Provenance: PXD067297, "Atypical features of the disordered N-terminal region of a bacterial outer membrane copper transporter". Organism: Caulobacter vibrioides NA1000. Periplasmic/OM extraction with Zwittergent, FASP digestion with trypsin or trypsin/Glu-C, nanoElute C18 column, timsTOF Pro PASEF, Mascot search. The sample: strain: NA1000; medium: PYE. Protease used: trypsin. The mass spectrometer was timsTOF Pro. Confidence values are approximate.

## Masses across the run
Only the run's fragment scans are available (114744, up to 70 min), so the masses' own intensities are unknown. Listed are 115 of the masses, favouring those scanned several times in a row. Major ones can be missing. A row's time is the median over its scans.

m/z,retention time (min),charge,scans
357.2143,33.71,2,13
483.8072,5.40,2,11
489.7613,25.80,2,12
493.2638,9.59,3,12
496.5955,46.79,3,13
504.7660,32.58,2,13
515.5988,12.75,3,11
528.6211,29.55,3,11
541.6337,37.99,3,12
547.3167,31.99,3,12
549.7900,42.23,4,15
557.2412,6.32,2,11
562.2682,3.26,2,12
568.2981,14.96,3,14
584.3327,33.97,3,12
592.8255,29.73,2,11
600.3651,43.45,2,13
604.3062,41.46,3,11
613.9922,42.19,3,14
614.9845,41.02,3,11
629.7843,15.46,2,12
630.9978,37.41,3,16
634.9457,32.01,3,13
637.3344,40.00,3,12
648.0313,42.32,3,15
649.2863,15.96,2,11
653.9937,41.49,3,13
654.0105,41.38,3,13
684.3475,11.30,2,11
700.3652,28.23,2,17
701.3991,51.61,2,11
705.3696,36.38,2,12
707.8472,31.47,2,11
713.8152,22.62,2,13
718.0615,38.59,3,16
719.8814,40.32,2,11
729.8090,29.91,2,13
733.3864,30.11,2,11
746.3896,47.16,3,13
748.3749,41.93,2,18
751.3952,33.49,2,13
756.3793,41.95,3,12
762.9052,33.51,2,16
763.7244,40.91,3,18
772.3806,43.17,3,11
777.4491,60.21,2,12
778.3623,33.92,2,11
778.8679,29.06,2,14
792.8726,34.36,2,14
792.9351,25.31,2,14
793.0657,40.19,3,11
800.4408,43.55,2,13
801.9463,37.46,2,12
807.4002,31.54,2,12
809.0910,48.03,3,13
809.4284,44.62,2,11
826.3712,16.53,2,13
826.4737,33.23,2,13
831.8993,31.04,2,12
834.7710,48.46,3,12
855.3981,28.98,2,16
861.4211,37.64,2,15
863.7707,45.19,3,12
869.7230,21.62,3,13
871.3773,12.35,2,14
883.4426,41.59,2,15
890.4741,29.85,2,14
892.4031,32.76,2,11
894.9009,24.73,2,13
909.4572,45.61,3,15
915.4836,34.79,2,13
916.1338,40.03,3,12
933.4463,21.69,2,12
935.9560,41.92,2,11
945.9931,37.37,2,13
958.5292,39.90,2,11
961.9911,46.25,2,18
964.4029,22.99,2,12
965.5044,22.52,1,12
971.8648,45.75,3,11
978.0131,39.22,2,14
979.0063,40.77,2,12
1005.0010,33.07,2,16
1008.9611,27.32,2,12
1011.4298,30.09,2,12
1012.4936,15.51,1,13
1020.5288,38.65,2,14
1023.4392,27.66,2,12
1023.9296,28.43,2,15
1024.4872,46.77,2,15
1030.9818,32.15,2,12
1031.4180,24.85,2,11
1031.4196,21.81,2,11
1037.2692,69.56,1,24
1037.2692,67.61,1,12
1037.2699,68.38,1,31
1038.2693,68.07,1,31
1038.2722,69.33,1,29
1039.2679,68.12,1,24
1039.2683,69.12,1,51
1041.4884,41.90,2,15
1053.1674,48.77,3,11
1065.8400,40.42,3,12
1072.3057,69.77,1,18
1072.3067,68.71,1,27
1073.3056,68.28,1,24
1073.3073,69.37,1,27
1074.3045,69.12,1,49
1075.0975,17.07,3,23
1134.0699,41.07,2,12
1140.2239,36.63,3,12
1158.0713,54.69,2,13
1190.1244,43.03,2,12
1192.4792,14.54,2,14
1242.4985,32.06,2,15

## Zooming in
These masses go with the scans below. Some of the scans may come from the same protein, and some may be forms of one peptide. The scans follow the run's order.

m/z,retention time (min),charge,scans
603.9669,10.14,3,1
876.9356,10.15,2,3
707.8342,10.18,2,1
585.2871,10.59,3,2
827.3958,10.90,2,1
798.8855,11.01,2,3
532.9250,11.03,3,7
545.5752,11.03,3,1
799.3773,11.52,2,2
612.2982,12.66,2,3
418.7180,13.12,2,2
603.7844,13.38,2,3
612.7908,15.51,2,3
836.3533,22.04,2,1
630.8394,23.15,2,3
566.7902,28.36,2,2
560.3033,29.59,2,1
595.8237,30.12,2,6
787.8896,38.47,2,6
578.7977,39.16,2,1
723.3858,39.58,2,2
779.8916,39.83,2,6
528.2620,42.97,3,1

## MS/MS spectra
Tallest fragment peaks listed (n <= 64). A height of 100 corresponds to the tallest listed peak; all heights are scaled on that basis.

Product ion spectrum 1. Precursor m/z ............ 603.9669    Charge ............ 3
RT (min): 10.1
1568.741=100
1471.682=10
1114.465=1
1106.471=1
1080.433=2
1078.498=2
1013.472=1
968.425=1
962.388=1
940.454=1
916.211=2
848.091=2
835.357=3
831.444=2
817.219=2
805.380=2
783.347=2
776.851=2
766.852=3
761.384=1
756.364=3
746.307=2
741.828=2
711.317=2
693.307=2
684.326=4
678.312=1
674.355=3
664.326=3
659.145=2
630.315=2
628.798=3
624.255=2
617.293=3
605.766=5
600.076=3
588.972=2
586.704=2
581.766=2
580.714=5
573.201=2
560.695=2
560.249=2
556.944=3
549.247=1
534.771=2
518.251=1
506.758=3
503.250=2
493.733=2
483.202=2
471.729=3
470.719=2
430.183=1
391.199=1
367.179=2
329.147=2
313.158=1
What it could be:
#1 AAVPSGASTGAHEANEK[Carbamidomethyl]R (prob. 35%)
Source protein: Enolase (eno, B8GW68), if the peptide is right
Annotation: 534.77 y9 2+; 628.80 y11 2+; 664.33 y12 2+; 674.36 y5; 684.33 y13-NH3 2+; 940.45 y7; 1471.68 y14; 1568.74 y15

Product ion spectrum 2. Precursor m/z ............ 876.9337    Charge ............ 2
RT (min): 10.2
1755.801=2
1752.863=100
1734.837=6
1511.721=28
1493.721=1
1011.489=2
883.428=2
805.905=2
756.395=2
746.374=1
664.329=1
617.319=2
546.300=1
What it could be:
#1 AAVPSGASTGAHEANEKR (prob. 90%)
Source protein: Enolase (eno, B8GW68)
Annotation: 546.30 y4; 664.33 y13 2+; 746.37 y6; 805.91 y16 2+; 883.43 y7; 1011.49 y9; 1493.72 y15-H2O; 1511.72 y15; 1752.86 prec

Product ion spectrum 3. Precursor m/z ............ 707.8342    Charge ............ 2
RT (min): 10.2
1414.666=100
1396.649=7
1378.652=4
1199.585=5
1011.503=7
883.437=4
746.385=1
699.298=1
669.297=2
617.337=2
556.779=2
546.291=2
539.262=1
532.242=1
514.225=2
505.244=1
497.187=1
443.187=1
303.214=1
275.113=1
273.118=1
Against scan 2, this peptide measures about 338.20 Da lighter. The peaks in common include that scan's y4, y6, y7 and y9.
What it could be:
#1 SGASTGAHEANEKR (prob. 99%)
Source protein: Enolase (eno, B8GW68)
Annotation: 303.21 y2; 443.19 b6-H2O; 514.23 b7-H2O; 532.24 b7; 546.29 y4; 556.78 y10 2+; 617.34 y5; 669.30 b8; 746.39 y6; 883.44 y7; 1011.50 y9; 1199.59 y11; 1414.67 prec

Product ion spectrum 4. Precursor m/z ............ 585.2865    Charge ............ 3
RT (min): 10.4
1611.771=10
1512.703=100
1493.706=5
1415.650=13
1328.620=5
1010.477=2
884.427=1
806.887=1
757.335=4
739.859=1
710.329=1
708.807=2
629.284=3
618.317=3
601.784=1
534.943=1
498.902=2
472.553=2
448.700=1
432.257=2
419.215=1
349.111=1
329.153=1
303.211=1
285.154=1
What it could be:
#1 AAVPSGASTGAHEAN[Deamidated]EKR (prob. 90%)
Source protein: Enolase (eno, B8GW68)
Annotation: 303.21 y2; 432.26 y3; 618.32 y5; 884.43 y7; 1328.62 y13; 1415.65 y14; 1512.70 y15; 1611.77 y16

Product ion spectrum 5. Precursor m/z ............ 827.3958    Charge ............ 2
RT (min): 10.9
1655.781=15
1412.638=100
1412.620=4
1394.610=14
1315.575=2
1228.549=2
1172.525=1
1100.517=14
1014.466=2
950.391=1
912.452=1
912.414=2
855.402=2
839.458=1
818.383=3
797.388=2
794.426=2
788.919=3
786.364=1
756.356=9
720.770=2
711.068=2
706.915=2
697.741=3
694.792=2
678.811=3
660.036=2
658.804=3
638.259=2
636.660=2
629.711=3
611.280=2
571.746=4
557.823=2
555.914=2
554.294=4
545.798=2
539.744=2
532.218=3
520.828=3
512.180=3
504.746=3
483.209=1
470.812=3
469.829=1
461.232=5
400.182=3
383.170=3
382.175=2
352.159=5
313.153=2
Against scan 2, this peptide measures about 99.08 Da lighter. Moved by the same mass, divided by the ion's charge: that scan's y9 to 912.41 (y8 here), y15 to 1412.64 (y14 here), y16 2+ to 756.36 (y15 2+ here).
What it could be:
#1 AAVPSGASTGAH[Carbamidomethyl]EANEK (prob. 70%)
Source protein: Enolase (eno, B8GW68), if the peptide is right
Annotation: 313.15 int(PSGA); 400.18 int(PSGAS); 461.23 y4; 554.29 b7; 756.36 y15 2+; 818.38 prec-H2O 2+; 855.40 y7; 912.41 y8; 1100.52 y10; 1228.55 y12; 1315.58 y13; 1394.61 y14-H2O; 1412.64 y14

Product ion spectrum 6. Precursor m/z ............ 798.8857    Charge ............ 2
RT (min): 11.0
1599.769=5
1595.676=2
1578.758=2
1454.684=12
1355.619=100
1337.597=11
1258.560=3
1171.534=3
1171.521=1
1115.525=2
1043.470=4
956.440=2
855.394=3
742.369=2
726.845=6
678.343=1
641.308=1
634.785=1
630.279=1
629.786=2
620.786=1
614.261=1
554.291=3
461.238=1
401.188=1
Compared with scan 4, the neutral mass is about 157.08 Da lighter. Shifted by that mass: that scan's y5 to 461.24 (y4 here), y13 to 1171.53 (y12 here), y14 to 1258.56 (y13 here), y15 to 1355.62 (y14 here), y16 to 1454.68 (y15 here).
What it could be:
#1 AAVPSGASTGAHEANEK (prob. 99%)
Source protein: Enolase (eno, B8GW68)
Annotation: 461.24 y4; 554.29 b7; 620.79 y13-H2O 2+; 629.79 y13 2+; 742.37 b9; 855.39 y8; 956.44 y9; 1043.47 y10; 1171.53 y12; 1258.56 y13; 1337.60 y14-H2O; 1355.62 y14; 1454.68 y15

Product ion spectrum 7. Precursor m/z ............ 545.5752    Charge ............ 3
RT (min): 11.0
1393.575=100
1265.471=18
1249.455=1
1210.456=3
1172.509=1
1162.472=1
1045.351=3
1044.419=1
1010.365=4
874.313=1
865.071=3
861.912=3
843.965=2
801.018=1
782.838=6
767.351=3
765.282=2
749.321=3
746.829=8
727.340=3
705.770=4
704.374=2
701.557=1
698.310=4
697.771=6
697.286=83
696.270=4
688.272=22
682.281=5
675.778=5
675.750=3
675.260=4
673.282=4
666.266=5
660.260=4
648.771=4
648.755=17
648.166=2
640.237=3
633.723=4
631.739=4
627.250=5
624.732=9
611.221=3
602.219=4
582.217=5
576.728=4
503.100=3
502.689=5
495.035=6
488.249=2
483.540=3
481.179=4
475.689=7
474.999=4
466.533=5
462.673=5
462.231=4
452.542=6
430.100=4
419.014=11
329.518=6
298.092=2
What it could be:
#1 AAVPSGASTGAHEANEK plus a calcium ion in place of two protons (+37.947 Da), site not determined (prob. 40%)
Source protein: Enolase (eno, B8GW68), if the peptide is right
Annotation: 576.73 y11 2+; 640.24 y13-NH3 2+; 648.76 y13 2+; 688.27 y14-H2O 2+; 697.29 y14 2+; 746.83 y15 2+; 765.28 y6; 1393.58 y14

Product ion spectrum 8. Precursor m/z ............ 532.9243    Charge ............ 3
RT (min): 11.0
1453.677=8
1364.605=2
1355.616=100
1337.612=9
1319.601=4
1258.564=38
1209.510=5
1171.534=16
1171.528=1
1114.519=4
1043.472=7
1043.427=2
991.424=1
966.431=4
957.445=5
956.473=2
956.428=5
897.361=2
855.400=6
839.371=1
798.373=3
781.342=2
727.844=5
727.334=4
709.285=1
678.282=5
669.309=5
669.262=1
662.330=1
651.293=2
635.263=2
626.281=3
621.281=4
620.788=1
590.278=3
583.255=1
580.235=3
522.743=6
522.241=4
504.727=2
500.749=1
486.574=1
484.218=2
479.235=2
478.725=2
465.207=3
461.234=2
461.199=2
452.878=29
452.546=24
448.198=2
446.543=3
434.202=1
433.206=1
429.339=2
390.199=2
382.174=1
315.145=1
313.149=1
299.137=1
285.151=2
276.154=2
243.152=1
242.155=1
The same neutral mass as scan 6, in a different charge state and at about the same time. The peaks in common include that scan's y4, y8, y10, y12, y13 and y14.
What it could be:
#1 AAVPSGASTGAHEANEK (prob. 99%)
Source protein: Enolase (eno, B8GW68)
Annotation: 276.15 y2; 313.15 int(PSGA); 390.20 y3; 452.55 y14 3+; 452.88 y14 3+ M+1; 461.23 y4; 478.73 y9 2+; 522.24 y10 2+; 590.28 y5; 620.79 y13-H2O 2+; 621.28 y13-NH3 2+; 669.31 y14-H2O 2+; 727.33 y6; 727.84 y15 2+; 781.34 y7-NH3; 798.37 y7; 855.40 y8; 1043.47 y10; 1114.52 y11; 1171.53 y12; 1258.56 y13; 1337.61 y14-H2O; 1355.62 y14

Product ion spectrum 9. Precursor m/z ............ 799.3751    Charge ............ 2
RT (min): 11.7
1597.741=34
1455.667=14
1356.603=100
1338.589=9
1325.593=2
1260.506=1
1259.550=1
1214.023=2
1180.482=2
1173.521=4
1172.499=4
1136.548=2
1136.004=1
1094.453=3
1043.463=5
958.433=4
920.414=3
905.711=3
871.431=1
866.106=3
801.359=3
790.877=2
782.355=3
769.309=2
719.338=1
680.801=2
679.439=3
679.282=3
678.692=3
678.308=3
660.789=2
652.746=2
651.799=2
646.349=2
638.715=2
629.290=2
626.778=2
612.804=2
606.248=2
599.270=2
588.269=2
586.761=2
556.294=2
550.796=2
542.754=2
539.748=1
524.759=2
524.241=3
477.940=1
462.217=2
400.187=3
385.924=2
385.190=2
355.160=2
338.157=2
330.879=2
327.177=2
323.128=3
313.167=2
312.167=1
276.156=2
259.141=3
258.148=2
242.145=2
Compared with scan 6, the neutral mass is about 0.98 Da heavier. Moved by the same mass: scan 6's y4 to 462.22, y12 to 1172.50, y13 to 1259.55, y14 to 1356.60, y15 to 1455.67.
What it could be:
#1 AAVPSGASTGAHEAN[Deamidated]EK (prob. 65%)
Source protein: Enolase (eno, B8GW68), if the peptide is right
Annotation: 258.15 y2-H2O; 276.16 y2; 462.22 y4; 586.76 y12 2+; 719.34 y15-H2O 2+; 790.88 prec-NH3 2+; 1136.55 b13; 1172.50 y12; 1259.55 y13; 1338.59 y14-H2O; 1356.60 y14; 1455.67 y15; 1597.74 prec

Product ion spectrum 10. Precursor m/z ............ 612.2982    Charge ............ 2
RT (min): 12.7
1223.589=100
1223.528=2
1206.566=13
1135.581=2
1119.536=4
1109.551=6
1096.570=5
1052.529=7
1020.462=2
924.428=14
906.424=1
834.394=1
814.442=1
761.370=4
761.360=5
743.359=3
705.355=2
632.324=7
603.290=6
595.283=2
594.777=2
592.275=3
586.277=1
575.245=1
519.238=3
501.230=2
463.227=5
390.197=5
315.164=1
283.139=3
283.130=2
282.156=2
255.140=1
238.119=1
What it could be:
#1 NGKYELEGEGK (prob. 99%)
Source protein: Enolase (eno, B8GW68)
Annotation: 282.16 b3-H2O; 283.14 b3-NH3; 315.16 y3-H2O; 390.20 y4; 463.23 b4; 501.23 y5-H2O; 519.24 y5; 575.25 b5-NH3; 592.28 b5; 603.29 prec-H2O 2+; 632.32 y6; 705.36 b6; 743.36 y7-H2O; 761.37 y7; 834.39 b7; 906.42 y8-H2O; 924.43 y8; 1020.46 b9; 1052.53 y9; 1109.55 y10; 1223.59 prec

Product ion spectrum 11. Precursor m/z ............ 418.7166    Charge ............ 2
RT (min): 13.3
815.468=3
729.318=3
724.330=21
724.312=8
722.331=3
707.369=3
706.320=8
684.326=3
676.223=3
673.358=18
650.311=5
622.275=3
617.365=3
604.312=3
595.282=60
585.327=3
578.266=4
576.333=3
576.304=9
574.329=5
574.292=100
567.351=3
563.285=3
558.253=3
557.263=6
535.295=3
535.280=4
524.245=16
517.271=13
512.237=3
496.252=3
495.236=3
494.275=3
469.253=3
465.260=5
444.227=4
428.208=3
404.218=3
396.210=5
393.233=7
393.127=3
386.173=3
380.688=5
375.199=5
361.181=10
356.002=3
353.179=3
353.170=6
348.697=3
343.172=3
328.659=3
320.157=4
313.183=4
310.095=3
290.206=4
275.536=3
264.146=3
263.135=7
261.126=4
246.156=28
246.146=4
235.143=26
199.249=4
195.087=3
What it could be:
#1 YVGGVN[Deamidated]AR (prob. 98%)
Source protein: Enolase (eno, B8GW68)
Annotation: 235.14 a2; 246.16 y2; 263.14 b2; 313.18 int(VGGV); 320.16 b3; 343.17 y3-H2O; 361.18 y3; 517.27 y5; 557.26 y6-NH3; 574.29 y6; 673.36 y7

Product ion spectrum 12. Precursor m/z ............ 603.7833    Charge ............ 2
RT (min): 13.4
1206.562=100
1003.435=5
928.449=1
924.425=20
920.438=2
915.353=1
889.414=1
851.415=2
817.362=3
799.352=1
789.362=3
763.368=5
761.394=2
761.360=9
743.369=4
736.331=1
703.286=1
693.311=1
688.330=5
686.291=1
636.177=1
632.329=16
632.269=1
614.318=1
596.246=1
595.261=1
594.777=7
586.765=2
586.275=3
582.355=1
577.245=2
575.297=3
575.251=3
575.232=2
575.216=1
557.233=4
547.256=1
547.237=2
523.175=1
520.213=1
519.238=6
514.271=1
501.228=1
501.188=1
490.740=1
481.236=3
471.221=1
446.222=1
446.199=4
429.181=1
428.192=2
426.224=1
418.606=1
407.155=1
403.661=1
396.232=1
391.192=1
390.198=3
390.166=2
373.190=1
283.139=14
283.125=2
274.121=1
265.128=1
Relative to scan 10, this peptide measures about 17.03 Da lighter. Recurring here: scan 10's y4, y5, y6, y7 and y8. Shifted by that mass: scan 10's b4 to 446.20, b5 to 575.25, b6 to 688.33, b7 to 817.36, b9 to 1003.44.
What it could be:
#1 N[Ammonia-loss]GKYELEGEGK (prob. 70%)
Source protein: Enolase (eno, B8GW68), if the peptide is right
Annotation: 265.13 b3-H2O; 283.14 b3; 390.20 y4; 428.19 b4-H2O; 429.18 b4-NH3; 446.20 b4; 501.23 y5-H2O; 519.24 y5; 557.23 b5-H2O; 575.25 b5; 594.78 prec-H2O 2+; 595.26 prec-NH3 2+; 614.32 y6-H2O; 632.33 y6; 688.33 b6; 743.37 y7-H2O; 761.36 y7; 799.35 b7-H2O; 817.36 b7; 924.43 y8; 1003.44 b9; 1206.56 prec

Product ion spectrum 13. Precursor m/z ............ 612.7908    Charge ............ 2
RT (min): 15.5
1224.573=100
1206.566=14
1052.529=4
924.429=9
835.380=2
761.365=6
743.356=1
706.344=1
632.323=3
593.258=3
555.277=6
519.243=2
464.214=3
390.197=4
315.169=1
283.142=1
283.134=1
Against scan 10, the neutral mass is about 0.99 Da heavier. Shared peaks include scan 10's y4, y5, y6, y7, y8 and y9. Shifted by that mass: that scan's b4 to 464.21, b5 to 593.26, b6 to 706.34, b7 to 835.38.
What it could be:
#1 N[Deamidated]GKYELEGEGK (prob. 99%)
Source protein: Enolase (eno, B8GW68)
Annotation: 283.14 b3-H2O; 315.17 y3-H2O; 390.20 y4; 464.21 b4; 519.24 y5; 555.28 y10 2+; 593.26 b5; 632.32 y6; 706.34 b6; 743.36 y7-H2O; 761.37 y7; 835.38 b7; 924.43 y8; 1052.53 y9; 1224.57 prec

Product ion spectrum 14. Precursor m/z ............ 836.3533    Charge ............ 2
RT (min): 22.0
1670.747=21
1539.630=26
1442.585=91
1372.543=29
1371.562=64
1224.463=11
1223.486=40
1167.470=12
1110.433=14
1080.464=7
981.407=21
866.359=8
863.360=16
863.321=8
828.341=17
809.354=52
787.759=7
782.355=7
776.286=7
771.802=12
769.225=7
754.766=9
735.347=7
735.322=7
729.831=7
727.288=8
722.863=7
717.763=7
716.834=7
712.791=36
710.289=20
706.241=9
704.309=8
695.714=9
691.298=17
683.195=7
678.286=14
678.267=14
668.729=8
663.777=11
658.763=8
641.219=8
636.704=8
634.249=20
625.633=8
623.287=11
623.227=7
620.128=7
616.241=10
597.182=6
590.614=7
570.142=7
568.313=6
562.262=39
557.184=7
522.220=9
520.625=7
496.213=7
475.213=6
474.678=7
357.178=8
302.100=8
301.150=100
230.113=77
What it could be:
#1 DAGHNTNVGDEGGFAPN (prob. 99%)
Source protein: Enolase (eno, B8GW68)
Annotation: 230.11 y2; 301.15 y3; 302.10 int(GDE); 562.26 y6; 691.30 y7; 710.29 b7; 712.79 b15-H2O 2+; 809.35 b8; 863.36 y9; 866.36 b9; 981.41 b10; 1110.43 b11; 1167.47 b12; 1371.56 b14; 1442.59 b15; 1539.63 b16

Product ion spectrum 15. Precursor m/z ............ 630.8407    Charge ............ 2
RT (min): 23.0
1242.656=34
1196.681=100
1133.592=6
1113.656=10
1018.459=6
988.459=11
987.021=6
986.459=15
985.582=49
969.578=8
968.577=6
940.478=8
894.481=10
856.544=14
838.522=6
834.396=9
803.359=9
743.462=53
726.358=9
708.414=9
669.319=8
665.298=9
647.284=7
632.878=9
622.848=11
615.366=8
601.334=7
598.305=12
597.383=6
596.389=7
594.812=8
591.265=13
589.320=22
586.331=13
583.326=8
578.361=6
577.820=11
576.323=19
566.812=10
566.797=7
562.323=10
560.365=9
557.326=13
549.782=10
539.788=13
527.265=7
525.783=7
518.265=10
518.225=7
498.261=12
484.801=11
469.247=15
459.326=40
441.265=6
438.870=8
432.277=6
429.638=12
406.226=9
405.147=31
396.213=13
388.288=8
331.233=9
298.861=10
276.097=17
What it could be:
#1 M[Oxidation]GAEIFHALKK (prob. 99%)
Source protein: Enolase (eno, B8GW68)
Annotation: 276.10 b3; 388.29 y3; 405.15 b4; 459.33 y4; 518.23 b5; 527.27 int(EIFH); 557.33 y10 2+; 596.39 y5; 647.28 b6-H2O; 665.30 b6; 743.46 y6; 856.54 y7; 985.58 y8; 986.46 b9; 1113.66 y10

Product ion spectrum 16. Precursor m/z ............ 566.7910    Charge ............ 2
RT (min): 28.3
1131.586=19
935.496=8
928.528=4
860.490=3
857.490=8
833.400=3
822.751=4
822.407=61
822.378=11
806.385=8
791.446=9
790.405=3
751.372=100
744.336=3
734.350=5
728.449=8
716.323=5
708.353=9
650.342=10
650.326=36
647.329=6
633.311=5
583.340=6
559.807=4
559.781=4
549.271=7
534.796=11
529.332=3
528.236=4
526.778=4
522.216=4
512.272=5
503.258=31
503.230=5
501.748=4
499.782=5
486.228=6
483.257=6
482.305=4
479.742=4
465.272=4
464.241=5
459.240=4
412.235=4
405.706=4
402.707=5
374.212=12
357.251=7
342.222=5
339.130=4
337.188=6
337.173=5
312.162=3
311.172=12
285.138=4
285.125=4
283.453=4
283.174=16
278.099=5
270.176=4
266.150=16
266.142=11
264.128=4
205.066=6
What it could be:
#1 M[Oxidation]GAEIFHALK (prob. 90%)
Source protein: Enolase (eno, B8GW68)
Annotation: 205.07 b2; 534.80 prec-CH4SO 2+; 728.45 y6; 857.49 y7; 928.53 y8

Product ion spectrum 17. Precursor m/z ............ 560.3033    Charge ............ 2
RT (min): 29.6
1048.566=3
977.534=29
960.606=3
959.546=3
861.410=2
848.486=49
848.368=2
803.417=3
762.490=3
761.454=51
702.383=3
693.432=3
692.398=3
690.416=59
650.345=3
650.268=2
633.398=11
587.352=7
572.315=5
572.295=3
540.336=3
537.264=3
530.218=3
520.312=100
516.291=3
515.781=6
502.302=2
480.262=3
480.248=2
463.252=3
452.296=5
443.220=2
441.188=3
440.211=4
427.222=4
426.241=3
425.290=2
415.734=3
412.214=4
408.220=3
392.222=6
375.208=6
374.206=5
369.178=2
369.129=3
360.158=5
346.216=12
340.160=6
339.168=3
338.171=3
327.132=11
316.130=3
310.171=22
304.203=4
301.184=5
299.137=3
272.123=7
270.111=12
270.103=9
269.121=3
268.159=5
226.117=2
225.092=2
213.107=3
What it could be:
#1 AAESAGLPLYK (prob. 99%)
Source protein: Enolase (eno, B8GW68)
Annotation: 272.12 b3; 310.17 y2; 374.21 int(PLY); 480.26 y9-H2O 2+; 502.30 y4-H2O; 515.78 y10-H2O 2+; 520.31 y4; 633.40 y5; 690.42 y6; 761.45 y7; 848.49 y8; 977.53 y9; 1048.57 y10

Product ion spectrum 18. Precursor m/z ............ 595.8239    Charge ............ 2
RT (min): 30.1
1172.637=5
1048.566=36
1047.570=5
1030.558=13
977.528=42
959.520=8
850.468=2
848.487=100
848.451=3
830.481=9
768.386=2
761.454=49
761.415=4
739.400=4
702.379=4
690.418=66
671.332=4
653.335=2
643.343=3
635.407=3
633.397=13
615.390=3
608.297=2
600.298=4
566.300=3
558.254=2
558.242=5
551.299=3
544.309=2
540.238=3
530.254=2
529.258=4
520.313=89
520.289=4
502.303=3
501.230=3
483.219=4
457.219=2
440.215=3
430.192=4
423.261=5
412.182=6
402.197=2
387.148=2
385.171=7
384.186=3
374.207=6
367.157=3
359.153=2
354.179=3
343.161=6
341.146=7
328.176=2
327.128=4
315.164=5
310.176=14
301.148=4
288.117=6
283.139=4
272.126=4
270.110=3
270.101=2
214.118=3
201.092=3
Compared with scan 17, this peptide measures about 71.04 Da heavier. Recurring here: scan 17's y2, y4, y5, y6, y7, y8, y9 and y10. Moved by the same mass: that scan's b3 to 343.16 (b4 here).
What it could be:
#1 AAAESAGLPLYK (prob. 99%)
Source protein: Enolase (eno, B8GW68)
Annotation: 214.12 b3; 270.11 int(AES-H2O); 272.13 int(AAE); 288.12 int(AES); 310.18 y2; 315.16 a4; 343.16 b4; 359.15 int(AAES); 374.21 int(PLY); 402.20 a5; 412.18 b5-H2O; 423.26 y3; 430.19 b5; 483.22 b6-H2O; 501.23 b6; 502.30 y4-H2O; 520.31 y4; 530.25 a7; 540.24 b7-H2O; 551.30 y11-H2O 2+; 558.25 b7; 633.40 y5; 643.34 a8; 671.33 b8; 690.42 y6; 761.45 y7; 768.39 b9; 830.48 y8-H2O; 848.49 y8; 959.52 y9-H2O; 977.53 y9; 1030.56 y10-H2O; 1048.57 y10

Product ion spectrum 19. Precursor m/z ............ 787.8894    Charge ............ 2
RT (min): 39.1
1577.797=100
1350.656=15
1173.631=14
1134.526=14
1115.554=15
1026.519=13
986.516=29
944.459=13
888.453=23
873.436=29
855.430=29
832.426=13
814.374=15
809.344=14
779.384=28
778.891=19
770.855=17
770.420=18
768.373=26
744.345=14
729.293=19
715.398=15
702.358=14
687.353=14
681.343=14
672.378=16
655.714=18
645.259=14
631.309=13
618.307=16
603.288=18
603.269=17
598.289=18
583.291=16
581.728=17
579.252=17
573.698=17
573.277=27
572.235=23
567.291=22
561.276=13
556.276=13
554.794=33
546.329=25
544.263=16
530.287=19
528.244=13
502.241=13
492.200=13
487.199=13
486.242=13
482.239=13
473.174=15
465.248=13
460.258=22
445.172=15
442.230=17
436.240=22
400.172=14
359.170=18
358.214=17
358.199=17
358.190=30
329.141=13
What it could be:
#1 VDNLM[Oxidation]IELDGTPNK (prob. 90%)
Source protein: Enolase (eno, B8GW68)
Annotation: 329.14 b3; 358.21 y3; 442.23 b4; 572.24 b5-NH3; 631.31 y6; 702.36 b6; 778.89 prec-H2O 2+; 779.38 prec-NH3 2+; 814.37 b7-NH3; 855.43 y8-H2O; 873.44 y8; 944.46 b8; 986.52 y9; 1115.55 y10-H2O

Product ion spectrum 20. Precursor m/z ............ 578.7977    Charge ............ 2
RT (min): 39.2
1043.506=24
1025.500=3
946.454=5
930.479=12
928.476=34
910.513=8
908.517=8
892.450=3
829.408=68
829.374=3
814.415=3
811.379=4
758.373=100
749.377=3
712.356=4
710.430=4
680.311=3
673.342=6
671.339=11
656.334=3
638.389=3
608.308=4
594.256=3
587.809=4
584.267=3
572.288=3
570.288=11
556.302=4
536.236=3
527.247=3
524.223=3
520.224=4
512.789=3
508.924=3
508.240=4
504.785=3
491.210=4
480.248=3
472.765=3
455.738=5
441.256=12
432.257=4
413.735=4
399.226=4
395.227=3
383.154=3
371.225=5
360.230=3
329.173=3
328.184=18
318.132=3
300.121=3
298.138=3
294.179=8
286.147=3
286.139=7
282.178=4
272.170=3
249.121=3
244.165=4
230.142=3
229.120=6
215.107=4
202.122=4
What it could be:
#1 LDVASTEFFK (prob. 99%)
Source protein: Enolase (eno, B8GW68)
Annotation: 229.12 b2; 286.14 int(DVA); 294.18 y2; 300.12 int(STE-H2O); 318.13 int(STE); 328.18 b3; 371.23 a4; 399.23 b4; 441.26 y3; 455.74 y8-H2O 2+; 570.29 y4; 671.34 y5; 758.37 y6; 829.41 y7; 928.48 y8; 1025.50 y9-H2O; 1043.51 y9

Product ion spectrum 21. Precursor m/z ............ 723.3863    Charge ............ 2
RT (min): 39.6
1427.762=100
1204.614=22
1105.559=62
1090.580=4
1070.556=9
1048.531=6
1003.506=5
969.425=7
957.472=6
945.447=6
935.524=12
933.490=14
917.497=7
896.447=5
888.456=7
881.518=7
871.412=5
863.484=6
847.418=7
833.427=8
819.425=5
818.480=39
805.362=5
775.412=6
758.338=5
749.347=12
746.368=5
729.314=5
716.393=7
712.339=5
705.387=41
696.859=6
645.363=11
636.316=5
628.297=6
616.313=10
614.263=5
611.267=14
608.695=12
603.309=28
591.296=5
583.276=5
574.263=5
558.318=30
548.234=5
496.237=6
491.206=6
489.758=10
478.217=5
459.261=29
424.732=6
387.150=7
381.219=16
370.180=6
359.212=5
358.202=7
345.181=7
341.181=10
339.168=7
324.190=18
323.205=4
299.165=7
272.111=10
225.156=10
What it could be:
#1 QLVGDDLFVTNPK (prob. 99%)
Source protein: Enolase (eno, B8GW68)
Annotation: 323.21 b3-H2O; 324.19 b3-NH3; 341.18 y3-NH3; 358.20 y3; 381.22 b4-NH3; 387.15 int(VGDD); 459.26 y4; 496.24 b5-NH3; 558.32 y5; 611.27 b6-NH3; 628.30 b6; 705.39 y6; 818.48 y7; 871.41 b8-NH3; 888.46 b8; 933.49 y8; 1048.53 y9; 1070.56 b10-H2O; 1105.56 y10; 1204.61 y11

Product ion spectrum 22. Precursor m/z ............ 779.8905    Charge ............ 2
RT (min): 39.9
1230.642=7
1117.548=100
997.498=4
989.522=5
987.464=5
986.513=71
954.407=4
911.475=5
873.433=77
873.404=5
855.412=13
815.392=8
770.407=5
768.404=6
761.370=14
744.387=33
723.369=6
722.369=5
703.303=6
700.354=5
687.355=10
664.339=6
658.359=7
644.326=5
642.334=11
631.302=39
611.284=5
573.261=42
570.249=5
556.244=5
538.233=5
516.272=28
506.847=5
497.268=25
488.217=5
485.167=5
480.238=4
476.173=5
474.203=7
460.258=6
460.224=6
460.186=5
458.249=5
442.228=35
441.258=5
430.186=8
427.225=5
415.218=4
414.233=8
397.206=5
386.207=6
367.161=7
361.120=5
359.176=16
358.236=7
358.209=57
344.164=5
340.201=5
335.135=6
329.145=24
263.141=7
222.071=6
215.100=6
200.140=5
Relative to scan 19, this peptide measures about 16.00 Da lighter. The peaks in common include that scan's b3, b4, y3, y6, y8 and y9.
What it could be:
#1 VDNLMIELDGTPNK (prob. 99%)
Source protein: Enolase (eno, B8GW68)
Annotation: 215.10 b2; 329.15 b3; 358.21 y3; 359.18 int(NLM); 414.23 a4; 442.23 b4; 474.20 int(DNLM); 516.27 y5; 556.24 b5-NH3; 573.26 b5; 631.30 y6; 664.34 y12-NH3 2+; 744.39 y7; 815.39 b7; 855.41 y8-H2O; 873.43 y8; 986.51 y9; 1117.55 y10; 1230.64 y11

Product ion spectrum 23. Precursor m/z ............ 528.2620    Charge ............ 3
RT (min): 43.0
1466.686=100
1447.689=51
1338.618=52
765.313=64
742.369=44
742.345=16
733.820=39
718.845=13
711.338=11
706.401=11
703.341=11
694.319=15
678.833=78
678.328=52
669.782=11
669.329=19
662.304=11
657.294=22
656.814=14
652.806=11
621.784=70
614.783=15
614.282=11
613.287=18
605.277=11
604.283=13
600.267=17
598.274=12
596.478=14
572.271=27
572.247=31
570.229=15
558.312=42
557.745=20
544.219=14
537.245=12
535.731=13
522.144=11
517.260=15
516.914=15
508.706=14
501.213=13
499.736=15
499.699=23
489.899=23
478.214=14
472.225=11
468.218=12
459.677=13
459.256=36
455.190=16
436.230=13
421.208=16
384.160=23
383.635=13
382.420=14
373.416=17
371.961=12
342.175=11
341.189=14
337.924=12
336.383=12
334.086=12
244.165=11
What it could be:
#1 VQLVGDDLFVTNPK and a calcium ion in place of two protons (+37.947 Da), position not fixed by the fragments (prob. 90%)
Source protein: Enolase (eno, B8GW68)
Annotation: 244.17 y2; 459.26 y4; 572.25 y10 2+; 621.78 y11 2+; 669.33 y12-H2O 2+; 678.33 y12 2+; 678.83 y12 2+ M+1; 742.37 y13 2+; 765.31 b7; 1338.62 y12-NH3; 1466.69 y13-NH3

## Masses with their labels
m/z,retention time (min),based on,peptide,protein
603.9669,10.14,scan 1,AAVPSGASTGAHEANEK[Carbamidomethyl]R (only a guess),"eno, if the peptide is right"
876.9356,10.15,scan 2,AAVPSGASTGAHEANEKR,eno
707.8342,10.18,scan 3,SGASTGAHEANEKR,eno
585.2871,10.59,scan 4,AAVPSGASTGAHEAN[Deamidated]EKR,eno
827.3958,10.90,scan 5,AAVPSGASTGAH[Carbamidomethyl]EANEK (uncertain),"eno, if the peptide is right"
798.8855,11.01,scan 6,AAVPSGASTGAHEANEK,eno
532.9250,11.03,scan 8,AAVPSGASTGAHEANEK,eno
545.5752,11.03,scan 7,"AAVPSGASTGAHEANEK, carrying a calcium ion in place of two protons (+37.947 Da) at an undetermined site (only a guess)","eno, if the peptide is right"
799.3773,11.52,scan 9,AAVPSGASTGAHEAN[Deamidated]EK (uncertain),"eno, if the peptide is right"
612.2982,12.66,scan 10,NGKYELEGEGK,eno
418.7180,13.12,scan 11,YVGGVN[Deamidated]AR,eno
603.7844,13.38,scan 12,N[Ammonia-loss]GKYELEGEGK (uncertain),"eno, if the peptide is right"
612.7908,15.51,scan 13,N[Deamidated]GKYELEGEGK,eno
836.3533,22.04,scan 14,DAGHNTNVGDEGGFAPN,eno
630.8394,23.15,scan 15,M[Oxidation]GAEIFHALKK,eno
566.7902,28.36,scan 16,M[Oxidation]GAEIFHALK,eno
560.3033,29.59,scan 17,AAESAGLPLYK,eno
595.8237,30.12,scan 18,AAAESAGLPLYK,eno
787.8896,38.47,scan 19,VDNLM[Oxidation]IELDGTPNK,eno
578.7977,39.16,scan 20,LDVASTEFFK,eno
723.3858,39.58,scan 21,QLVGDDLFVTNPK,eno
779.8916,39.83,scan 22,VDNLMIELDGTPNK,eno
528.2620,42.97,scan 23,"VQLVGDDLFVTNPK, carrying a calcium ion in place of two protons (+37.947 Da) at an undetermined site",eno

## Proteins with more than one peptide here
- Scans 2, 3, 4, 6, 8, 10, 11, 13, 14, 15, 16, 17, 18, 19, 20, 21, 22 and 23: 14 peptides of Enolase (eno, B8GW68). These scans cover residues 35-52, 90-103, 121-140, 181-191, 195-211, 241-261 and 307-320 of its 426 residues. Scans 1, 5, 7, 9 and 12 may belong here too.